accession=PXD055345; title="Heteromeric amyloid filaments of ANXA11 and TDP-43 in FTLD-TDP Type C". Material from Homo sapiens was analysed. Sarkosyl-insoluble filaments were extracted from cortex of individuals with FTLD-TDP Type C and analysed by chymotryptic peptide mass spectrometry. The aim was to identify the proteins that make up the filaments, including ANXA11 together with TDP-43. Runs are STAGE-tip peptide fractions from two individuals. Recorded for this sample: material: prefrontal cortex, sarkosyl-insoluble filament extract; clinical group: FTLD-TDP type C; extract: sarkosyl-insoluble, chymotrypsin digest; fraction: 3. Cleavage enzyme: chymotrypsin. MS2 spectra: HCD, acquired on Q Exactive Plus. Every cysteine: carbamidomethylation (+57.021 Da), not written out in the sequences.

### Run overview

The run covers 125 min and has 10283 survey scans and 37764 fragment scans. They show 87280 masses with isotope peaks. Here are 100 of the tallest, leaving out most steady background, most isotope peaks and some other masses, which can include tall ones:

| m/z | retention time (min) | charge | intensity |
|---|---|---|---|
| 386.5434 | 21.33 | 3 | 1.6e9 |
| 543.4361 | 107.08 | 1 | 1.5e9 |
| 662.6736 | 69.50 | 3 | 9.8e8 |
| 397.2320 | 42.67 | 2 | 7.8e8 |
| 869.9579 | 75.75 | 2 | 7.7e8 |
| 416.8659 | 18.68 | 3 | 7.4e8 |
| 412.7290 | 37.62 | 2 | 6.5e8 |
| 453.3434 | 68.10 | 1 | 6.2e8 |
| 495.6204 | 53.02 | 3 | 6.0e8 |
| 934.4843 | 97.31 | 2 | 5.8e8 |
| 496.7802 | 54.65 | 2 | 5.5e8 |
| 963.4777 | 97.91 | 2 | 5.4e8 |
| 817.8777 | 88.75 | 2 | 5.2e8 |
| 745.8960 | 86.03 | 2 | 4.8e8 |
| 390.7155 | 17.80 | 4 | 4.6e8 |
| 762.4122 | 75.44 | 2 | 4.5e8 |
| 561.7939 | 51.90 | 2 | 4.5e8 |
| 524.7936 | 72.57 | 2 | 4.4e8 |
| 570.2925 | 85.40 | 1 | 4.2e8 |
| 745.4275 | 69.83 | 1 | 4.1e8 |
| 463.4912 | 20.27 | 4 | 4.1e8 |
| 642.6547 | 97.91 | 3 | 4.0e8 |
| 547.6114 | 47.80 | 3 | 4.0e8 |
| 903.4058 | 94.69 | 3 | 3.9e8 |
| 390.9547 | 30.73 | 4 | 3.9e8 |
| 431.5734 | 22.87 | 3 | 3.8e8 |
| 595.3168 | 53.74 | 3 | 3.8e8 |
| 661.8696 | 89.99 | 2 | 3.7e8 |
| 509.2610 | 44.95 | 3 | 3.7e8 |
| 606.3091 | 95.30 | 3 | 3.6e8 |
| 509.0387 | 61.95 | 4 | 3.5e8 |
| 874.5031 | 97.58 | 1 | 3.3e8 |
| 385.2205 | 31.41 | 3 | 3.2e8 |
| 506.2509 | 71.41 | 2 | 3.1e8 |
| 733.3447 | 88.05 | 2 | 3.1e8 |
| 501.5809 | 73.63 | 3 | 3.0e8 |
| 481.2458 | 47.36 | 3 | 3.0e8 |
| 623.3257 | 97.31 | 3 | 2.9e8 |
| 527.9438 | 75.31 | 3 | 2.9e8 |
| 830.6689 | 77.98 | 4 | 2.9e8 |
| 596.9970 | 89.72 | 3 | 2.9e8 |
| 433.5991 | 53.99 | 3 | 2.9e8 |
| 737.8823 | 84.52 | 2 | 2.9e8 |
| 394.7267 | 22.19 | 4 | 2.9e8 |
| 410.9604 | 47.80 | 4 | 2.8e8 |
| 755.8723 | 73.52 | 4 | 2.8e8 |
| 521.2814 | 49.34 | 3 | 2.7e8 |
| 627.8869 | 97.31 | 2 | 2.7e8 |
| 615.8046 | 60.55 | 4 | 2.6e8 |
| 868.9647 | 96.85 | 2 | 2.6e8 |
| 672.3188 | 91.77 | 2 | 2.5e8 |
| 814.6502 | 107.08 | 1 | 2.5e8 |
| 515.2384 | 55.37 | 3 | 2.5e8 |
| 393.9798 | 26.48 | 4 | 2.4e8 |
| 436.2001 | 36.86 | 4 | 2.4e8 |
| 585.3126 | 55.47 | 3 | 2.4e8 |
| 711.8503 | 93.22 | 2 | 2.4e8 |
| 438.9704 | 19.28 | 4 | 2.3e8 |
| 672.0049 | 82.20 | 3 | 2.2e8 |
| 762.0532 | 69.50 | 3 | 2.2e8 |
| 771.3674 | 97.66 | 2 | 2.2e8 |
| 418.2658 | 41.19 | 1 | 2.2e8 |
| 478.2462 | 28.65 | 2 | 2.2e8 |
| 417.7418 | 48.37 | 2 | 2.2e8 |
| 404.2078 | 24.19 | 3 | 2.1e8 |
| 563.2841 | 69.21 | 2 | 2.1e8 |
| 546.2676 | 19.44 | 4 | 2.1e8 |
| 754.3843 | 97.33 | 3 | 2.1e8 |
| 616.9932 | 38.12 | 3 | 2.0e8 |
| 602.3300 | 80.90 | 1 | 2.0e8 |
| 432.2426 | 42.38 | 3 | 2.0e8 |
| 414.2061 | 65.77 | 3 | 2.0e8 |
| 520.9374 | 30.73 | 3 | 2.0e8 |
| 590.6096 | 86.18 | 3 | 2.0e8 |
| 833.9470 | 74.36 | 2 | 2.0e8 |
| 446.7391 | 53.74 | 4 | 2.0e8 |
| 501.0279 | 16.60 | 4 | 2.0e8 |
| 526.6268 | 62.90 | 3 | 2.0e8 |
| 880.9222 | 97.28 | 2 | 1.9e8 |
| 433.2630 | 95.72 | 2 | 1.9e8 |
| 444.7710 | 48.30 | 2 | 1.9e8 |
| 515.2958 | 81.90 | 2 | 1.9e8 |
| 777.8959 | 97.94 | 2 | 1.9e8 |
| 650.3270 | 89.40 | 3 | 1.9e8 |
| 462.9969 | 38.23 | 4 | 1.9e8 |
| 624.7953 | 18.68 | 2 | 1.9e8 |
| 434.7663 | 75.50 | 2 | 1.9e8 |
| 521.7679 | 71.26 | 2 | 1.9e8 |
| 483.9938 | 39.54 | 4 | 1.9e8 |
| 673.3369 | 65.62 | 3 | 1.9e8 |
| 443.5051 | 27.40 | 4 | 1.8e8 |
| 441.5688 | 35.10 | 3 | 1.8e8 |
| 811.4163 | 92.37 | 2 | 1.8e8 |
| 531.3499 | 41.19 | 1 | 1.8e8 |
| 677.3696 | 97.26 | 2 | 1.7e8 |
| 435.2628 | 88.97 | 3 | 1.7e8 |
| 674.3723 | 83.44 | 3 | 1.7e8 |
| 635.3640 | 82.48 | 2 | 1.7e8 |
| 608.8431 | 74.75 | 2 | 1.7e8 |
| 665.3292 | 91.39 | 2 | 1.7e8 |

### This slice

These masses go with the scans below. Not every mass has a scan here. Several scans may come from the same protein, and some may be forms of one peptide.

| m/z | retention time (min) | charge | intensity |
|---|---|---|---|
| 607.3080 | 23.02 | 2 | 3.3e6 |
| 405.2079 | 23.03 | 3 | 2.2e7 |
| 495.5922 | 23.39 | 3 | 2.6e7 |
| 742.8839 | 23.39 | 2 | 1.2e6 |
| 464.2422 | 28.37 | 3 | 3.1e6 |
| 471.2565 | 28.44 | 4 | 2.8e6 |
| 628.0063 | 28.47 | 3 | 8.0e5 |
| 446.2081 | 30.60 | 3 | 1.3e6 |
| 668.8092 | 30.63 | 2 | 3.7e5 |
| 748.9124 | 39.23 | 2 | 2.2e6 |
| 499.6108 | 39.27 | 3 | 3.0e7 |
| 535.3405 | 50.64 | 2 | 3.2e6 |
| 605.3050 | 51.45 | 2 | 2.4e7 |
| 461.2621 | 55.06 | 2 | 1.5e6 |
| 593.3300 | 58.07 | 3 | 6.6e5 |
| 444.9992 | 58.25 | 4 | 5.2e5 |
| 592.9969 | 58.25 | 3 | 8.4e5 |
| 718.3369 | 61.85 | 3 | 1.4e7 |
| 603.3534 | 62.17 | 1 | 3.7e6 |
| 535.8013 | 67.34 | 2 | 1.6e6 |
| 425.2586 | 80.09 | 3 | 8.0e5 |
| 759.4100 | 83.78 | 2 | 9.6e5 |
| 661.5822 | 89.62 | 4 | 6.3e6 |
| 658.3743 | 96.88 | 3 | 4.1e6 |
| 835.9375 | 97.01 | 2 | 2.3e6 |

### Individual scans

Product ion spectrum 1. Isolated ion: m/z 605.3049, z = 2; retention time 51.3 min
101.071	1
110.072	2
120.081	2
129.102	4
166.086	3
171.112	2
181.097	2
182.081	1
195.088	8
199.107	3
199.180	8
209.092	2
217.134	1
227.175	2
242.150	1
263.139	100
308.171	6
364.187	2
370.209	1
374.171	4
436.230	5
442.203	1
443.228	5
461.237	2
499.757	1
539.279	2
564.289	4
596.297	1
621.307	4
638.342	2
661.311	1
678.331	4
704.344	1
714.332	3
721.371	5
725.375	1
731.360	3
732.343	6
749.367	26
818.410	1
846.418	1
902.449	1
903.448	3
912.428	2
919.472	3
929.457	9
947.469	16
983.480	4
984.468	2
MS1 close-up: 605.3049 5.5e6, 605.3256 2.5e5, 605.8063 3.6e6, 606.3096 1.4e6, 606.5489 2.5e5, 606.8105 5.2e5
Leading candidate: GHLQQGGAPTPF
How sure: 99%
Source protein: ATP-dependent 6-phosphofructokinase, liver type (PFKL, P17858)
Peak labels: 263.139 is y2 | 749.367 is b8 | 947.469 is b10 | 929.457 is b10-H2O | 195.088 is b2 | 732.343 is b8-NH3 | 308.171 is b3 | 721.371 is a8 | 436.230 is b4 | 443.228 is y4-H2O | 678.331 is b7 | 564.289 is b5 | 621.307 is b6 | 731.360 is b8-H2O | 199.107 is internal PT | 919.472 is a10 | 166.086 is y1 | 461.237 is y4 | 171.112 is internal PT-CO | 181.097 is internal PT-H2O | 120.081 is imm F | 364.187 is y3 | 110.072 is imm H | 596.297 is parent-H2O(2+) | 101.071 is imm Q | 370.209 is internal LQQ | 661.311 is b7-NH3 | 846.418 is b9 | 242.150 is internal LQ

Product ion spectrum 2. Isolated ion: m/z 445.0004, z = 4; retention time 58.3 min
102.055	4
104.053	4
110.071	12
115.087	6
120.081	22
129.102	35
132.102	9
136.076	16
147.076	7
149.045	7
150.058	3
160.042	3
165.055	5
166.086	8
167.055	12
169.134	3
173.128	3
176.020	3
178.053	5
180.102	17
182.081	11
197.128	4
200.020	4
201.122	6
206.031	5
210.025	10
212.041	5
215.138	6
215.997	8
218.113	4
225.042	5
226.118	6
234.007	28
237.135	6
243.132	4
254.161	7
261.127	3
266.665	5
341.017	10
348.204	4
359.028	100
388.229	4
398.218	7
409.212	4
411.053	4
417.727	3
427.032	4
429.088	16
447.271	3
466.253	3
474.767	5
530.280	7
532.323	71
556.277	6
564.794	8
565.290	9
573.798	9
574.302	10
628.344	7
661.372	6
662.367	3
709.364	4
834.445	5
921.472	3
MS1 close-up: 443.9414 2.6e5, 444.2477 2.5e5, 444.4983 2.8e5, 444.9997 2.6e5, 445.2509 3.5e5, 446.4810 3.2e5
Leading candidate: KGKKDNYPQSVPRLF
How sure: 90%
Source protein: Unconventional myosin-Ic (MYO1C, O00159)
Peak labels: 532.323 is y4 | 120.081 is imm F | 136.076 is imm Y | 574.302 is b10(2+) M+1 | 565.290 is b10-NH3(2+) | 573.798 is b10(2+) | 564.794 is b10-H2O(2+) | 166.086 is y1 | 530.280 is b9(2+) | 266.665 is y4(2+) | 834.445 is b7 | 409.212 is b7-NH3(2+) | 417.727 is b7(2+) | 466.253 is b8(2+)

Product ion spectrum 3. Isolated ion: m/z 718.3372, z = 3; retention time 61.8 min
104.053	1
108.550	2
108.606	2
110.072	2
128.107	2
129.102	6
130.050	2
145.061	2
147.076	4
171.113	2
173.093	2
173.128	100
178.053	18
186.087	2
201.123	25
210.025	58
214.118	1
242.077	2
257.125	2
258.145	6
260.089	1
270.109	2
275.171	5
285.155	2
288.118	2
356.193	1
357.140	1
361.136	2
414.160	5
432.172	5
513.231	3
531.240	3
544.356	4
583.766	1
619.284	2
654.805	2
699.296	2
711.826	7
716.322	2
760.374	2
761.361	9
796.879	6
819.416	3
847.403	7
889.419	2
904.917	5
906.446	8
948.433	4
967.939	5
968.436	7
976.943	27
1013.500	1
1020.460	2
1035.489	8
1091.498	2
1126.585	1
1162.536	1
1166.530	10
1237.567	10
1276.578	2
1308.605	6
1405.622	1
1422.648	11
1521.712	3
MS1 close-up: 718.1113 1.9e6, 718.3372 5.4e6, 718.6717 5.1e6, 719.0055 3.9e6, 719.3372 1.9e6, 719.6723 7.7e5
Leading candidate: SLGSDTAVNAAMESCDRIKQ
How sure: 99%
Source protein: ATP-dependent 6-phosphofructokinase, liver type (PFKL, P17858)
Peak labels: 173.128 is a2 | 976.943 is y18(2+) | 201.123 is b2 | 1422.648 is y12 | 1237.567 is y10 | 1166.530 is y9 | 761.361 is y13(2+) | 1035.489 is y8 | 906.446 is y7 | 711.826 is y12(2+) | 847.403 is y15(2+) | 968.436 is y18-NH3(2+) | 796.879 is y14(2+) | 1308.605 is y11 | 258.145 is b3 | 904.917 is y16(2+) | 275.171 is y2 | 967.939 is y18-H2O(2+) | 147.076 is y1 | 544.356 is y4 | 948.433 is y17(2+) | 1521.712 is y13 | 819.416 is y6 | 285.155 is internal AVN | 889.419 is y7-NH3 | 361.136 is internal GSDT | 130.050 is y1-NH3 | 242.077 is internal GSD-H2O | 270.109 is internal DTA-H2O | 288.118 is internal DTA | 145.061 is internal GS | 654.805 is y11(2+) | 173.093 is internal TA | 619.284 is y10(2+) | 171.113 is internal LG | 257.125 is internal NAA | 186.087 is internal NA | 583.766 is y9(2+) | 214.118 is internal VN | 356.193 is internal AVNA | 260.089 is internal GSD | 104.053 is imm M | 1405.622 is y12-NH3

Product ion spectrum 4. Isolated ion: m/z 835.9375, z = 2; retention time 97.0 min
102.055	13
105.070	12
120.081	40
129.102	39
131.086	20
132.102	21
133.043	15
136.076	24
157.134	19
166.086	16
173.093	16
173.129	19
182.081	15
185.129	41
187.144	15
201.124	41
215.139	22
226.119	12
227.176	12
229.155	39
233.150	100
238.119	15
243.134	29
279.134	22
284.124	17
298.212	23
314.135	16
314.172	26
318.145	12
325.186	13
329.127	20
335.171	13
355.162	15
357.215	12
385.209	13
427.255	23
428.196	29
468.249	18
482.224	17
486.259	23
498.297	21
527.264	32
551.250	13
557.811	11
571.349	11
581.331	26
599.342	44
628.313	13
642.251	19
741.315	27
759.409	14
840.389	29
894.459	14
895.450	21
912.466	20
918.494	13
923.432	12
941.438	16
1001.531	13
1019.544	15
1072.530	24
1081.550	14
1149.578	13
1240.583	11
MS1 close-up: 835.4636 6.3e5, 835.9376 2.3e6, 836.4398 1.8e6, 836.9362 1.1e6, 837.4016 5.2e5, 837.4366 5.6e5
Leading candidate: ALLEATPDTPACVVTL
How sure: 99%
Source protein: ATP-dependent 6-phosphofructokinase, liver type (PFKL, P17858)
Peak labels: 233.150 is y2 | 599.342 is b6 | 185.129 is b2 | 527.264 is internal PACVV | 428.196 is internal PACV | 581.331 is b6-H2O | 314.172 is internal LEA | 1072.530 is y10 | 298.212 is b3 | 427.255 is b4 | 215.139 is y2-H2O | 132.102 is y1 | 498.297 is b5 | 329.127 is internal PAC | 912.466 is b9 | 157.134 is a2 | 642.251 is internal PDTPAC | 482.224 is internal PDTPA | 314.135 is internal TPD | 133.043 is imm C(cam) | 759.409 is y7 | 894.459 is b9-H2O | 102.055 is imm E | 628.313 is internal PACVVT | 1240.583 is b12 | 571.349 is a6

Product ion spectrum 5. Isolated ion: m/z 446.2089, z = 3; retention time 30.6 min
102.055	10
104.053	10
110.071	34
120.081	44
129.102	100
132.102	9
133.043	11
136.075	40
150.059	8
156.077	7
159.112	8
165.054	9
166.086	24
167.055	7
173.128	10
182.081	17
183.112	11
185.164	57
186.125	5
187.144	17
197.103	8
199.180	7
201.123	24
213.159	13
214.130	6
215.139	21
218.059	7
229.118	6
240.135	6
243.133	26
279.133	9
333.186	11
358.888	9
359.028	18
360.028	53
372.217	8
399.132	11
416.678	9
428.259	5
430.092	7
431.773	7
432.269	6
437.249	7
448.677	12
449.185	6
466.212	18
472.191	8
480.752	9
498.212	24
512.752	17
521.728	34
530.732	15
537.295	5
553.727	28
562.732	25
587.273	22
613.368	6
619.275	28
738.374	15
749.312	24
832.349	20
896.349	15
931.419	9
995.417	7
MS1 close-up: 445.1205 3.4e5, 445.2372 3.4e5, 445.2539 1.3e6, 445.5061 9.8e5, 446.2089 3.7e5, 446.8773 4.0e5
Leading candidate: VLEVM(ox)GRHCGY
How sure: 99%
Source protein: ATP-dependent 6-phosphofructokinase, liver type (PFKL, P17858) (or a close relative)
Peak labels: 185.164 is a2 | 136.075 is imm Y | 110.071 is imm H | 619.275 is y10(2+) | 553.727 is y9-H2O(2+) | 562.732 is y9(2+) | 749.312 is y6 | 498.212 is y8(2+) | 587.273 is y10-CH4SO(2+) | 832.349 is y7-CH4SO | 466.212 is y8-CH4SO(2+) | 182.081 is y1 | 896.349 is y7 | 530.732 is y9-CH4SO(2+) | 213.159 is b2 | 448.677 is y7(2+) | 133.043 is imm C(cam) | 399.132 is y3 | 104.053 is imm M | 102.055 is imm E | 416.678 is y7-CH4SO(2+) | 931.419 is y8-CH4SO | 995.417 is y8

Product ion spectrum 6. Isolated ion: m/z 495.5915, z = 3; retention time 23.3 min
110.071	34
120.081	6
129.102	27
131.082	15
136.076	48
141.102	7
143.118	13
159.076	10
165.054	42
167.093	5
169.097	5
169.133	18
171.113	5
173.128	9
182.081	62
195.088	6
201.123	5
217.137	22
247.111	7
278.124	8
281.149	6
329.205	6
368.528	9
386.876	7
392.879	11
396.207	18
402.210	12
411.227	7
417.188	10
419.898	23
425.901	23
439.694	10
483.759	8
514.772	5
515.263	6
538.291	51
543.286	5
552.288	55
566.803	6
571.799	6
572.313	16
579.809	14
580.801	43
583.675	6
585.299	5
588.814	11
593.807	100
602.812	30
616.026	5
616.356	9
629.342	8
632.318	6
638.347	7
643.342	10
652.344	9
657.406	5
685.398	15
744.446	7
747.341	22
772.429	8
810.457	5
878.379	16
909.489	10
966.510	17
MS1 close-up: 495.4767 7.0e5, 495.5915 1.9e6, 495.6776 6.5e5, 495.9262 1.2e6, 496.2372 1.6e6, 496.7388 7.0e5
Leading candidate: SAVRTGISHGHTVY
How sure: 99%
Source protein: ATP-dependent 6-phosphofructokinase, liver type (PFKL, P17858)
Peak labels: 593.807 is b12-H2O(2+) | 182.081 is y1 | 552.288 is b11(2+) | 136.076 is imm Y | 110.071 is imm H | 602.812 is b12(2+) | 966.510 is b10 | 572.313 is b6 | 131.082 is a2 | 685.398 is b7 | 143.118 is internal AV-CO | 643.342 is b13-H2O(2+) | 159.076 is b2 | 909.489 is b9 | 652.344 is b13(2+) | 173.128 is internal IS-CO | 772.429 is b8 | 483.759 is b10(2+) | 281.149 is y2 | 195.088 is internal HG | 201.123 is internal IS | 657.406 is a7 | 543.286 is b11-H2O(2+) | 171.113 is internal AV | 167.093 is internal HG-CO

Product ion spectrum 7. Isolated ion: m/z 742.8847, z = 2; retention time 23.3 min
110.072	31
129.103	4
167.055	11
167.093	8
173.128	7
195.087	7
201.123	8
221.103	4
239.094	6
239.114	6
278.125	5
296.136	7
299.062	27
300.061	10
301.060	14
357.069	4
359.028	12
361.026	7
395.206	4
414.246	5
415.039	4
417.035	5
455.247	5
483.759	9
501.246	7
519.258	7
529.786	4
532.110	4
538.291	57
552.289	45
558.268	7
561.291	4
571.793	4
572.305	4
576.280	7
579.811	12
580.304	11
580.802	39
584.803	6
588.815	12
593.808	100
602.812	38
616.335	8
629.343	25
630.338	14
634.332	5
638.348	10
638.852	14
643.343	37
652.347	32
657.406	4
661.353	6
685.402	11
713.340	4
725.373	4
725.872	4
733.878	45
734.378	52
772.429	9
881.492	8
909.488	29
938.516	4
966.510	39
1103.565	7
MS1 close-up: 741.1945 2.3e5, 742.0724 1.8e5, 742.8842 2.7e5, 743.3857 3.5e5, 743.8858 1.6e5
Same neutral mass as scan 6, at another charge and at about the same time. The peaks in common include scan 6's b7, b8, b9, b10, b10(2+), b11(2+), b12(2+) and b13(2+).
Leading candidate: SAVRTGISHGHTVY
How sure: 99%
Source protein: ATP-dependent 6-phosphofructokinase, liver type (PFKL, P17858)
Peak labels: 593.808 is b12-H2O(2+) | 734.378 is parent-NH3(2+) | 733.878 is parent-H2O(2+) | 552.289 is b11(2+) | 966.510 is b10 | 602.812 is b12(2+) | 643.343 is b13-H2O(2+) | 652.347 is b13(2+) | 110.072 is imm H | 909.488 is b9 | 685.402 is b7 | 772.429 is b8 | 483.759 is b10(2+) | 201.123 is internal IS | 167.093 is internal HG-CO | 881.492 is a9 | 296.136 is internal GHT | 576.280 is y5 | 1103.565 is b11 | 558.268 is y5-H2O | 173.128 is internal IS-CO | 501.246 is y4-H2O | 519.258 is y4 | 195.087 is internal HG | 239.114 is internal HT | 278.125 is internal GHT-H2O | 414.246 is b4 | 455.247 is b9(2+) | 221.103 is internal HT-H2O | 657.406 is a7 | 395.206 is internal GISH | 938.516 is a10 | 713.340 is y6

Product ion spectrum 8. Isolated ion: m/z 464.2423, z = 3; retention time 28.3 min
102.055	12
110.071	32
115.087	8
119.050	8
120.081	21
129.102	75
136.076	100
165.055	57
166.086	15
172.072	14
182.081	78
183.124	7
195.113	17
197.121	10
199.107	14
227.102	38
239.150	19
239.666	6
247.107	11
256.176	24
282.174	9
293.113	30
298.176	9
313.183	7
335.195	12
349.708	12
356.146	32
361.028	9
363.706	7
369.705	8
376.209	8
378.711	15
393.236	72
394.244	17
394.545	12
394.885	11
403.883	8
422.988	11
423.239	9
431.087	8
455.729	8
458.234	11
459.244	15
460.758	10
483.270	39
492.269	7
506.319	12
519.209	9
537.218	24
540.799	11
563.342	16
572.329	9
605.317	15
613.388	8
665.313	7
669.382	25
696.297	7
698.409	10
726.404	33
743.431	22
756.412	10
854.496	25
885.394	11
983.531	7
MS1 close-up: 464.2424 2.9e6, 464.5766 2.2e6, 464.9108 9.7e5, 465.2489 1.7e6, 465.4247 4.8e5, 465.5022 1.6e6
Leading candidate: VRHLGYKPEEY
How sure: 99%
Source protein: Unconventional myosin-Ic (MYO1C, O00159)
Peak labels: 136.076 is imm Y | 182.081 is y1 | 393.236 is b3 | 227.102 is internal PE | 726.404 is b6 | 356.146 is internal PEE | 110.071 is imm H | 293.113 is y2-H2O | 854.496 is b7 | 537.218 is y4 | 256.176 is b2 | 120.081 is b2-NH3(2+) | 239.150 is b2-NH3 | 563.342 is b5 | 605.317 is b10(2+) | 199.107 is internal PE-CO | 102.055 is imm E | 506.319 is b4 | 885.394 is y7 | 458.234 is parent-H2O(3+) | 540.799 is b9(2+) | 197.121 is b3(2+) | 698.409 is a6 | 519.209 is y4-H2O | 282.174 is b5(2+) | 376.209 is b3-NH3 | 363.706 is b6(2+) | 665.313 is y5

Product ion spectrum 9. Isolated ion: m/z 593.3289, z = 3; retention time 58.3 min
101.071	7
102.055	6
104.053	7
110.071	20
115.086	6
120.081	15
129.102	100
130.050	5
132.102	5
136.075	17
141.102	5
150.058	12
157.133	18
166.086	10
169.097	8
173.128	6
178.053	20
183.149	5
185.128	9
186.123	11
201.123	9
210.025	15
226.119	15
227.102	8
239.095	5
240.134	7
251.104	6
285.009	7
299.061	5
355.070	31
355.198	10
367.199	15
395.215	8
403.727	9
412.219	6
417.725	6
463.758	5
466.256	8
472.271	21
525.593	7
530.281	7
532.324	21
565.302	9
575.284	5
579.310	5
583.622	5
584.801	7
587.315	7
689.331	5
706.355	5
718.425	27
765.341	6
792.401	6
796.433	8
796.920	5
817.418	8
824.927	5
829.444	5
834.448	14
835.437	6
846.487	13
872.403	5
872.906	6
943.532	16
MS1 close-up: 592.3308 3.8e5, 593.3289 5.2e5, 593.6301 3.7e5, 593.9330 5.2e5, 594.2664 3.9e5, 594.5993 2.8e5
Leading candidate: KGKKDNYPQSVPRLF isolated at M+1
How sure: 90%
Source protein: Unconventional myosin-Ic (MYO1C, O00159)
Peak labels: 718.425 is y6 | 532.324 is y4 | 472.271 is y8(2+) | 136.075 is imm Y | 943.532 is y8 | 120.081 is imm F | 834.448 is b7 | 846.487 is y7 | 186.123 is b2 | 166.086 is y1 | 466.256 is b8(2+) | 817.418 is b7-NH3 | 169.097 is b2-NH3 | 796.433 is y13(2+) | 587.315 is parent-NH3(3+) | 101.071 is imm Q | 530.281 is b9(2+) | 417.725 is b7(2+) | 412.219 is internal PQSV | 463.758 is y8-NH3(2+) | 829.444 is y7-NH3

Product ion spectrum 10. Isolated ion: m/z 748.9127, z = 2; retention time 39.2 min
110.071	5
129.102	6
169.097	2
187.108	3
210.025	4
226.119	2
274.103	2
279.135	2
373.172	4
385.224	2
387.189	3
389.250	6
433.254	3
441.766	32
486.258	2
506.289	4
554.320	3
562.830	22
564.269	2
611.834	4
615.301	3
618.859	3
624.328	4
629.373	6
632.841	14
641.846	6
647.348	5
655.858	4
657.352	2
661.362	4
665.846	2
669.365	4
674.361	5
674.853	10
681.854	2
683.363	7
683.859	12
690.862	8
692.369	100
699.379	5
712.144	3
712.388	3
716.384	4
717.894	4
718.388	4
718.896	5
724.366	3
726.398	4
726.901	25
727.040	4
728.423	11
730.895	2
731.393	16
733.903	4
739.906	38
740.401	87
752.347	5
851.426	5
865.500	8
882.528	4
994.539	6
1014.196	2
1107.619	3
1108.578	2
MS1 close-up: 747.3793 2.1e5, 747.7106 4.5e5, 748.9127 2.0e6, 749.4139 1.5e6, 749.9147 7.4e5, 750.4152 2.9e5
Leading candidate: VSGELEHVTRRTL
How sure: 99%
Source protein: ATP-dependent 6-phosphofructokinase, liver type (PFKL, P17858)
Peak labels: 740.401 is parent-NH3(2+) | 739.906 is parent-H2O(2+) | 441.766 is y7(2+) | 562.830 is y9(2+) | 632.841 is b11(2+) | 674.853 is b12-NH3(2+) | 865.500 is y7-NH3 | 690.862 is y12-NH3(2+) | 683.363 is b12(2+) | 629.373 is y5-NH3 | 994.539 is y8-NH3 | 389.250 is y3 | 674.361 is b12-H2O(2+) | 110.071 is imm H | 647.348 is y11-NH3(2+) | 851.426 is b8 | 699.379 is y12(2+) | 655.858 is y11(2+) | 882.528 is y7 | 624.328 is b11-NH3(2+) | 373.172 is b4 | 506.289 is y8(2+) | 433.254 is y7-NH3(2+) | 387.189 is internal SGEL | 615.301 is b6 | 1107.619 is y9-NH3 | 554.320 is y9-NH3(2+) | 187.108 is b2 | 1108.578 is b10 | 274.103 is internal SGE | 486.258 is b5 | 226.119 is b3-H2O | 169.097 is b2-H2O

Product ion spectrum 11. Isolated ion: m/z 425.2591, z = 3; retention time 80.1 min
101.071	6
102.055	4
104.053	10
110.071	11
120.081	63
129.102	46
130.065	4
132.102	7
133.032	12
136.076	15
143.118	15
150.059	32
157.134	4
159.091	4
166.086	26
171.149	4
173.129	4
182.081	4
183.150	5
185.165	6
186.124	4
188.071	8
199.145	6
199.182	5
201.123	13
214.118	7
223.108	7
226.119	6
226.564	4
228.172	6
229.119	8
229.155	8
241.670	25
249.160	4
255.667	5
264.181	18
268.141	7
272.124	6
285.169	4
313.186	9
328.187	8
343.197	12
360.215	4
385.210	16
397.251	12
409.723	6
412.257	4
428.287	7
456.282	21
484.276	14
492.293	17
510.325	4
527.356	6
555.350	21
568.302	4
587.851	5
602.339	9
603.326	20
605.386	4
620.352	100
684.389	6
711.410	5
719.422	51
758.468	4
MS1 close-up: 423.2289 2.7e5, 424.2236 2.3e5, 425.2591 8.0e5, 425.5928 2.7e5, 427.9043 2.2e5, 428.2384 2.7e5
Leading candidate: VKDLVVQRLGF
How sure: 99%
Source protein: ATP-dependent 6-phosphofructokinase, liver type (PFKL, P17858)
Peak labels: 620.352 is y5 | 120.081 is imm F | 719.422 is y6 | 166.086 is y1 | 555.350 is b5 | 456.282 is b4 | 603.326 is y5-NH3 | 492.293 is y4 | 201.123 is internal DL-CO | 343.197 is b3 | 328.187 is internal DLV | 229.119 is internal DL | 223.108 is y2 | 428.287 is a4 | 101.071 is imm Q | 527.356 is a5 | 199.145 is internal VV | 228.172 is b2 | 587.851 is y10(2+) | 360.215 is y6(2+) | 171.149 is internal VV-CO | 285.169 is internal QR

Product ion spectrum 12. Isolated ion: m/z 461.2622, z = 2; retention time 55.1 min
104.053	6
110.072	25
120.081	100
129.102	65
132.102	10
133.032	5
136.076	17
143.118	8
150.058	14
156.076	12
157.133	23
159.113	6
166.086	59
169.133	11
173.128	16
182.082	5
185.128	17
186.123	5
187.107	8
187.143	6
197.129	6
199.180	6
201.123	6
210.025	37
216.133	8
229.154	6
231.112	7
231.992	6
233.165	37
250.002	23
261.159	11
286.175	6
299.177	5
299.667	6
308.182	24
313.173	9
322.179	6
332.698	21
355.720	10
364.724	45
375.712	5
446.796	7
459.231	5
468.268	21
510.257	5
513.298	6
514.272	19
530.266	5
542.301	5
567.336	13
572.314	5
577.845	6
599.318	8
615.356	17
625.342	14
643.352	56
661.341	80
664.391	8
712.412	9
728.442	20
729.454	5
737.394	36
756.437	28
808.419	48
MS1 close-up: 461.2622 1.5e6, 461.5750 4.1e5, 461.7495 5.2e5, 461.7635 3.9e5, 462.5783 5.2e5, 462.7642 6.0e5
Leading candidate: LASRNTLF
How sure: 99%
Source protein: Clathrin coat assembly protein AP180 (SNAP91, O60641) (or a close relative)
Peak labels: 120.081 is imm F | 166.086 is y1 | 643.352 is b6 | 737.394 is y6 | 756.437 is b7 | 157.133 is a2 | 728.442 is a7 | 185.128 is b2 | 615.356 is a6 | 625.342 is b6-H2O | 261.159 is y2-H2O | 313.173 is b6-H2O(2+) | 322.179 is b6(2+) | 459.231 is internal SRNT | 542.301 is b5

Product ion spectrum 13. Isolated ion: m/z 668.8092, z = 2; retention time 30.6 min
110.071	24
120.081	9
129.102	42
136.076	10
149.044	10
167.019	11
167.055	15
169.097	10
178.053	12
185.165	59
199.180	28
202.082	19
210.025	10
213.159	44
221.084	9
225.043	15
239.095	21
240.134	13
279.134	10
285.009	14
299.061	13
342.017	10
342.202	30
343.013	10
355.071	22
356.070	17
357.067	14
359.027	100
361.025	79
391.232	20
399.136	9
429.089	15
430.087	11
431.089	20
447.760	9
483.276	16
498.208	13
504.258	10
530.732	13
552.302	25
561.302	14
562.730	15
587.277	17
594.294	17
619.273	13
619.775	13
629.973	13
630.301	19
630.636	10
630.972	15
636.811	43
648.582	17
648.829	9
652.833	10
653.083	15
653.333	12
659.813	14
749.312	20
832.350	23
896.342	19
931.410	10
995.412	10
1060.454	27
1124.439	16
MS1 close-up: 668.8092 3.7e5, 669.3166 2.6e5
Same neutral mass as scan 5, in a different charge state and at about the same time. The peaks in common include that scan's b2, y3, y6, y7, y8, y8(2+), y9(2+) and y10(2+).
Leading candidate: VLEVM(ox)GRHCGY
How sure: 99%
Source protein: ATP-dependent 6-phosphofructokinase, liver type (PFKL, P17858) (or a close relative)
Peak labels: 185.165 is a2 | 213.159 is b2 | 636.811 is parent-CH4SO(2+) | 342.202 is b3 | 1060.454 is y9-CH4SO | 110.071 is imm H | 832.350 is y7-CH4SO | 749.312 is y6 | 896.342 is y7 | 587.277 is y10-CH4SO(2+) | 1124.439 is y9 | 562.730 is y9(2+) | 659.813 is parent-H2O(2+) | 619.775 is y10(2+) M+1 | 498.208 is y8(2+) | 530.732 is y9-CH4SO(2+) | 619.273 is y10(2+) | 931.410 is y8-CH4SO | 995.412 is y8 | 136.076 is imm Y | 399.136 is y3

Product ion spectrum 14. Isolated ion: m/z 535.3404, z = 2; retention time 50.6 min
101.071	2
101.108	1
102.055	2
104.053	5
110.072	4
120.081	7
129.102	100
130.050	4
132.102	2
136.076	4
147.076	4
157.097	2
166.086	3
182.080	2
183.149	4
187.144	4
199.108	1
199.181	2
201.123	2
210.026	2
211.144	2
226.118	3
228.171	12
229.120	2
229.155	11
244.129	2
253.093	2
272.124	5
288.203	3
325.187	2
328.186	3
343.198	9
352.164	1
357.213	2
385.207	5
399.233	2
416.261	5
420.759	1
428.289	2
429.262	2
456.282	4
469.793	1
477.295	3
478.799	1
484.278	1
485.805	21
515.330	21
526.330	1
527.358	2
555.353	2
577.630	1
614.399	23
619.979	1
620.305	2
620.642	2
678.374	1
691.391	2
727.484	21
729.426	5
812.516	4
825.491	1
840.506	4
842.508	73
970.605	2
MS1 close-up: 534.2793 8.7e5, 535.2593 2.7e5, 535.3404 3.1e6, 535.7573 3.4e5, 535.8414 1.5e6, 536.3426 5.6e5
Against scan 11, this peptide measures about 204.09 Da lighter. Recurring here: that scan's b2, b3, b4 and b5. Shifted by that mass, divided by the ion's charge: scan 11's y4 to 288.203 (y2 here), y5 to 416.261 (y3 here), y6 to 515.330 (y4 here), y10(2+) to 485.805 (y8(2+) here).
Leading candidate: VKDLVVQRL
How sure: 99%
Source protein: ATP-dependent 6-phosphofructokinase, liver type (PFKL, P17858)
Peak labels: 842.508 is y7 | 614.399 is y5 | 727.484 is y6 | 515.330 is y4 | 485.805 is y8(2+) | 228.171 is b2 | 343.198 is b3 | 416.261 is y3 | 456.282 is b4 | 477.295 is y8-NH3(2+) | 288.203 is y2 | 328.186 is internal DLV | 244.129 is internal KD | 970.605 is y8 | 211.144 is b2-NH3 | 555.353 is b5 | 229.120 is internal DL | 428.289 is a4 | 132.102 is y1 | 527.358 is a5 | 201.123 is internal DL-CO | 357.213 is internal KDL | 325.187 is b3-H2O | 399.233 is y3-NH3 | 101.071 is imm Q | 469.793 is b8(2+) | 101.108 is imm K | 526.330 is parent-H2O(2+)

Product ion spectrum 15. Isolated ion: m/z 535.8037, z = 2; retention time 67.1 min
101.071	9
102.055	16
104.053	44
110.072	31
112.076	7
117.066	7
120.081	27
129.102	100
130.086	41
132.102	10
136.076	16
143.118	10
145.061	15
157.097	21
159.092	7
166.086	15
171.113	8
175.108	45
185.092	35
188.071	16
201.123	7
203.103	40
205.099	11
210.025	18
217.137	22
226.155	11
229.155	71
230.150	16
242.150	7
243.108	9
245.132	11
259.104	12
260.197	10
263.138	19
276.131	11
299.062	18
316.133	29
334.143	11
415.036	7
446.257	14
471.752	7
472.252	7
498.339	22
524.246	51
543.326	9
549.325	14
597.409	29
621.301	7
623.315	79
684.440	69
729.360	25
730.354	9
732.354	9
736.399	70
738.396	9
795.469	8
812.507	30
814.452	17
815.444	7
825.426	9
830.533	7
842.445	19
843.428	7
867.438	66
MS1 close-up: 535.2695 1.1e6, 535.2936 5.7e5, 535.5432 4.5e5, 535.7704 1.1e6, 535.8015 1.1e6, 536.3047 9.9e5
Leading candidate: SGNQSVRLPL
How sure: 99%
Source protein: ATP-dependent 6-phosphofructokinase, liver type (PFKL, P17858)
Peak labels: 229.155 is y2 | 684.440 is y6 | 597.409 is y5 | 729.360 is b7 | 498.339 is y4 | 842.445 is b8 | 814.452 is a8 | 145.061 is b2 | 259.104 is b3 | 132.102 is y1 | 825.426 is b8-NH3 | 101.071 is imm Q | 795.469 is y7-NH3 | 117.066 is a2

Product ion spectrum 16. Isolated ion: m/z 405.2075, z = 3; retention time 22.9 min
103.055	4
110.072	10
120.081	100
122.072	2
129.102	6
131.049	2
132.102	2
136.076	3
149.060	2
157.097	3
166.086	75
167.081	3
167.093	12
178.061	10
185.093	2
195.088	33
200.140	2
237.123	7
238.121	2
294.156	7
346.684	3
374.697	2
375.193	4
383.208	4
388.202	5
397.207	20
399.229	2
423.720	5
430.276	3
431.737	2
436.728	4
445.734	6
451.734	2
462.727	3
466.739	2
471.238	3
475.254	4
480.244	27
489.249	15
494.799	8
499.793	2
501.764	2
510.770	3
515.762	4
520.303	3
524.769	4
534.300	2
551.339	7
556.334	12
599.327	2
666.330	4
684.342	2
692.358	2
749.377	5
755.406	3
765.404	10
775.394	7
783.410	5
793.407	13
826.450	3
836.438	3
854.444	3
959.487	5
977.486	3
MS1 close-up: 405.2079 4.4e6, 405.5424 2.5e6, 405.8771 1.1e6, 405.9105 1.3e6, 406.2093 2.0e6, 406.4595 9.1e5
Leading candidate: GHVQRGGTPSAF
How sure: 99%
Source protein: ATP-dependent 6-phosphofructokinase, liver type (PFKL, P17858) (or a close relative)
Peak labels: 120.081 is imm F | 166.086 is y1 | 195.088 is b2 | 480.244 is b10-H2O(2+) | 397.207 is b8(2+) | 489.249 is b10(2+) | 793.407 is b8 | 167.093 is a2 | 110.072 is imm H | 294.156 is b3 | 237.123 is y2 | 775.394 is b8-H2O | 445.734 is b9(2+) | 388.202 is b8-H2O(2+) | 959.487 is b10-H2O | 515.762 is b11-H2O(2+) | 436.728 is b9-H2O(2+) | 524.769 is b11(2+) | 167.081 is internal PS-H2O | 346.684 is b7(2+) | 977.486 is b10 | 157.097 is internal PS-CO | 692.358 is b7 | 185.093 is internal PS

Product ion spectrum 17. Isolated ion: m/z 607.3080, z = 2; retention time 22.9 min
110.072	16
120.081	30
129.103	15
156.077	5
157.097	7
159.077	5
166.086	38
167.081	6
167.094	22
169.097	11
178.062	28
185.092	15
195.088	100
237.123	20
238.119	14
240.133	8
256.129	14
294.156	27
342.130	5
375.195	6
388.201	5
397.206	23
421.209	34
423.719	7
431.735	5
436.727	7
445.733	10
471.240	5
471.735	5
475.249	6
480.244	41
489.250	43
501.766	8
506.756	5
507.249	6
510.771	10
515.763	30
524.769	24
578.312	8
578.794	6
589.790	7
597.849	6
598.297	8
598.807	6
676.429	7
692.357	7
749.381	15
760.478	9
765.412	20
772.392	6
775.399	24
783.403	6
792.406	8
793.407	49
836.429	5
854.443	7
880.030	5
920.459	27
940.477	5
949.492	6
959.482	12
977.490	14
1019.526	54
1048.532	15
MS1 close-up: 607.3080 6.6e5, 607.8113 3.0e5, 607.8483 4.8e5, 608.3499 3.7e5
The same neutral mass as scan 16, at another charge and at about the same time. Shared peaks include that scan's b8, b8(2+), b9(2+), b10, b10(2+), b11(2+), y1 and y2.
Leading candidate: GHVQRGGTPSAF
How sure: 99%
Source protein: ATP-dependent 6-phosphofructokinase, liver type (PFKL, P17858) (or a close relative)
Peak labels: 195.088 is b2 | 1019.526 is y10 | 793.407 is b8 | 489.250 is b10(2+) | 480.244 is b10-H2O(2+) | 166.086 is y1 | 421.209 is y4 | 515.763 is b11-H2O(2+) | 120.081 is imm F | 920.459 is y9 | 294.156 is b3 | 524.769 is b11(2+) | 775.399 is b8-H2O | 397.206 is b8(2+) | 167.094 is a2 | 765.412 is a8 | 237.123 is y2 | 110.072 is imm H | 185.092 is internal PS | 1048.532 is b11 | 977.490 is b10 | 256.129 is internal GTP | 238.119 is internal GTP-H2O | 959.482 is b10-H2O | 445.733 is b9(2+) | 792.406 is y8 | 598.297 is parent-H2O(2+) | 578.312 is b5 | 157.097 is internal PS-CO | 436.727 is b9-H2O(2+) | 692.357 is b7 | 578.794 is y11(2+) | 949.492 is a10 | 167.081 is internal PS-H2O | 388.201 is b8-H2O(2+) | 159.077 is internal GT

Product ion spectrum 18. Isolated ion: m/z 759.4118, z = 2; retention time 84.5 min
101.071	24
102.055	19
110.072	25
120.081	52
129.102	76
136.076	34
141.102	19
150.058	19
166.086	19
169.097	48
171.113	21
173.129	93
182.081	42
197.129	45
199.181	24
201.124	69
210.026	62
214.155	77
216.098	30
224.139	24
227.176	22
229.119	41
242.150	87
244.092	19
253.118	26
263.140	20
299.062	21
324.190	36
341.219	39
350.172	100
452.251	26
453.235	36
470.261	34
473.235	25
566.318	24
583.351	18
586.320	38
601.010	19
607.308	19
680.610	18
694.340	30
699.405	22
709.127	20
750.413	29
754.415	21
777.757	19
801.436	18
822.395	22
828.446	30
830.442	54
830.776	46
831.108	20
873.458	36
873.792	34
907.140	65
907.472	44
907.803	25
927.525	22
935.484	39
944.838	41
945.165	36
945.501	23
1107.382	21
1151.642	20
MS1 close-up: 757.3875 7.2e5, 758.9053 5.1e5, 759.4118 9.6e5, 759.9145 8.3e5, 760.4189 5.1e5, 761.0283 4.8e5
Leading candidate: QLVEILQSKEPAY
How sure: 99%
Source protein: Unconventional myosin-Ic (MYO1C, O00159)
Peak labels: 350.172 is y3 | 242.150 is b2 | 214.155 is a2 | 182.081 is y1 | 935.484 is y8 | 341.219 is b3 | 324.190 is b3-NH3 | 453.235 is b4-NH3 | 136.076 is imm Y | 470.261 is b4 | 694.340 is y6 | 750.413 is parent-H2O(2+) | 452.251 is b4-H2O | 253.118 is y2 | 473.235 is internal QSKE | 224.139 is b2-H2O | 101.071 is a1 | 566.318 is b5-NH3 | 822.395 is y7 | 607.308 is y5 | 102.055 is imm E | 583.351 is b5

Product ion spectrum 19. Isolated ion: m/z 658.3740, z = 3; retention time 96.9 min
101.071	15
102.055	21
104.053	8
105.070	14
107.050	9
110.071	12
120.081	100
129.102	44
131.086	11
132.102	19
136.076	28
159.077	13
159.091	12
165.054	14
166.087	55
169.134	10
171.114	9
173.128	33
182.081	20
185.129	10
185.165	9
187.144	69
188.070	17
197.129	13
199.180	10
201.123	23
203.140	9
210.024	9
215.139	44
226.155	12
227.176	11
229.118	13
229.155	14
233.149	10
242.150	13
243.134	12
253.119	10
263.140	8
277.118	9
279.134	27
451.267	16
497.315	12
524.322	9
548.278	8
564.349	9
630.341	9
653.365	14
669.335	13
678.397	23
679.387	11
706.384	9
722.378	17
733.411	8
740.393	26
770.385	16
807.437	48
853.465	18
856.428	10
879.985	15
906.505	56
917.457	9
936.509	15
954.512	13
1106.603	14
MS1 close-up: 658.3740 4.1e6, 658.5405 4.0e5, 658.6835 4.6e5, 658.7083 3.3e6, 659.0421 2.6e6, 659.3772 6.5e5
Leading candidate: TLPKGQLESIVENIRIY
How sure: 99%
Source protein: ATP-dependent 6-phosphofructokinase, liver type (PFKL, P17858)
Peak labels: 187.144 is a2 | 906.505 is y7 | 807.437 is y6 | 215.139 is b2 | 136.076 is imm Y | 678.397 is y5 | 102.055 is imm E | 182.081 is y1 | 451.267 is y3 | 936.509 is b9-H2O | 879.985 is y15(2+) | 101.071 is imm Q | 1106.603 is y9 | 653.365 is internal PKGQLE | 197.129 is b2-H2O | 954.512 is b9 | 497.315 is b5 | 564.349 is y4 | 524.322 is internal PKGQL

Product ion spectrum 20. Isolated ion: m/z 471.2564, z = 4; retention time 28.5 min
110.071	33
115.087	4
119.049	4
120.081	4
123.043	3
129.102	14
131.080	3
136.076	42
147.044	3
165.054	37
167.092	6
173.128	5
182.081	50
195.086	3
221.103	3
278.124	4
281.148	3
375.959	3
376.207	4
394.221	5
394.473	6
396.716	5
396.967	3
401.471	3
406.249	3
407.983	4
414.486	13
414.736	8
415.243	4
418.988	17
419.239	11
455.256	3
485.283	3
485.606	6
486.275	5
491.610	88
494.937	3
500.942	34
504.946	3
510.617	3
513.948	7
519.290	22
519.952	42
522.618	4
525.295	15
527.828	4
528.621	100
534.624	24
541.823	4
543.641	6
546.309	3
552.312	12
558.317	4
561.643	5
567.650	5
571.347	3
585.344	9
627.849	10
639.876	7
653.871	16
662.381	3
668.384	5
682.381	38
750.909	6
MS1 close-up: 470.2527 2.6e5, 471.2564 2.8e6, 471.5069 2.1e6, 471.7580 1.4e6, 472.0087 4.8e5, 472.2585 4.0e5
Against scan 7, the neutral mass is about 397.24 Da heavier. Moved by the same mass, divided by the ion's charge: that scan's b9(2+) to 653.871 (b13(2+) here), b10(2+) to 682.381 (b14(2+) here), b11(2+) to 750.909 (b15(2+) here).
Leading candidate: AAVRSAVRTGISHGHTVY
How sure: 99%
Source protein: ATP-dependent 6-phosphofructokinase, liver type (PFKL, P17858)
Peak labels: 182.081 is y1 | 136.076 is imm Y | 682.381 is b14(2+) | 500.942 is b15(3+) | 110.071 is imm H | 534.624 is b16(3+) | 653.871 is b13(2+) | 585.344 is b12(2+) | 750.909 is b15(2+) | 567.650 is b17(3+) | 541.823 is b11(2+) | 115.087 is a2 | 485.283 is b5 | 455.256 is b14(3+) | 406.249 is b8(2+) | 281.148 is y2

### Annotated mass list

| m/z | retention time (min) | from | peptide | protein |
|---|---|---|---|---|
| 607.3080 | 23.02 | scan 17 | GHVQRGGTPSAF | PFKL (or a close relative) |
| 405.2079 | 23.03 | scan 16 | GHVQRGGTPSAF | PFKL (or a close relative) |
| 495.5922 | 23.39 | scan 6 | SAVRTGISHGHTVY | PFKL |
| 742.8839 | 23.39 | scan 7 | SAVRTGISHGHTVY | PFKL |
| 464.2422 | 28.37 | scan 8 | VRHLGYKPEEY | MYO1C |
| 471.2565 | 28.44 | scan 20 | AAVRSAVRTGISHGHTVY | PFKL |
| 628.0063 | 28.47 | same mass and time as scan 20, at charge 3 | AAVRSAVRTGISHGHTVY | PFKL |
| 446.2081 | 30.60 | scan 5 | VLEVM(ox)GRHCGY | PFKL (or a close relative) |
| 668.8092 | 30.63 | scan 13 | VLEVM(ox)GRHCGY | PFKL (or a close relative) |
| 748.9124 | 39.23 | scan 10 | VSGELEHVTRRTL | PFKL |
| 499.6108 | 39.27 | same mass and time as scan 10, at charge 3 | VSGELEHVTRRTL | PFKL |
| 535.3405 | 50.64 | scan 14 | VKDLVVQRL | PFKL |
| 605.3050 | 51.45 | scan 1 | GHLQQGGAPTPF | PFKL |
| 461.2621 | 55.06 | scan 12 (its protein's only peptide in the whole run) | LASRNTLF | SNAP91 (or a close relative) (rests on one peptide) |
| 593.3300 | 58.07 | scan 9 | KGKKDNYPQSVPRLF isolated at M+1 | MYO1C |
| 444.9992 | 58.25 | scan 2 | KGKKDNYPQSVPRLF | MYO1C |
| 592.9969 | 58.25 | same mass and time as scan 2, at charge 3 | KGKKDNYPQSVPRLF | MYO1C |
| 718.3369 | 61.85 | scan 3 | SLGSDTAVNAAMESCDRIKQ | PFKL |
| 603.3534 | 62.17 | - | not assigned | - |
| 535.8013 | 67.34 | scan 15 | SGNQSVRLPL | PFKL |
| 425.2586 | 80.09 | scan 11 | VKDLVVQRLGF | PFKL |
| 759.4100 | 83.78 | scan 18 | QLVEILQSKEPAY | MYO1C |
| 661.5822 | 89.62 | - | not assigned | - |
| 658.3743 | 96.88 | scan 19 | TLPKGQLESIVENIRIY | PFKL |
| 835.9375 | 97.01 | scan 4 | ALLEATPDTPACVVTL | PFKL |

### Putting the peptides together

- Scans 1, 3, 4, 5, 6, 7, 10, 11, 13, 14, 15, 16, 17, 19 and 20: 12 peptides of ATP-dependent 6-phosphofructokinase, liver type (PFKL, P17858). These scans cover residues 204-214, 279-289, 297-308, 323-348, 416-433, 471-487, 538-557, 659-670 and 762-774 of its 780 residues. 2 of the peptides could also come from a close relative.
- Scans 2, 8, 9 and 18: 3 peptides of Unconventional myosin-Ic (MYO1C, O00159). These scans cover residues 610-622, 698-708 and 882-896 of its 1063 residues.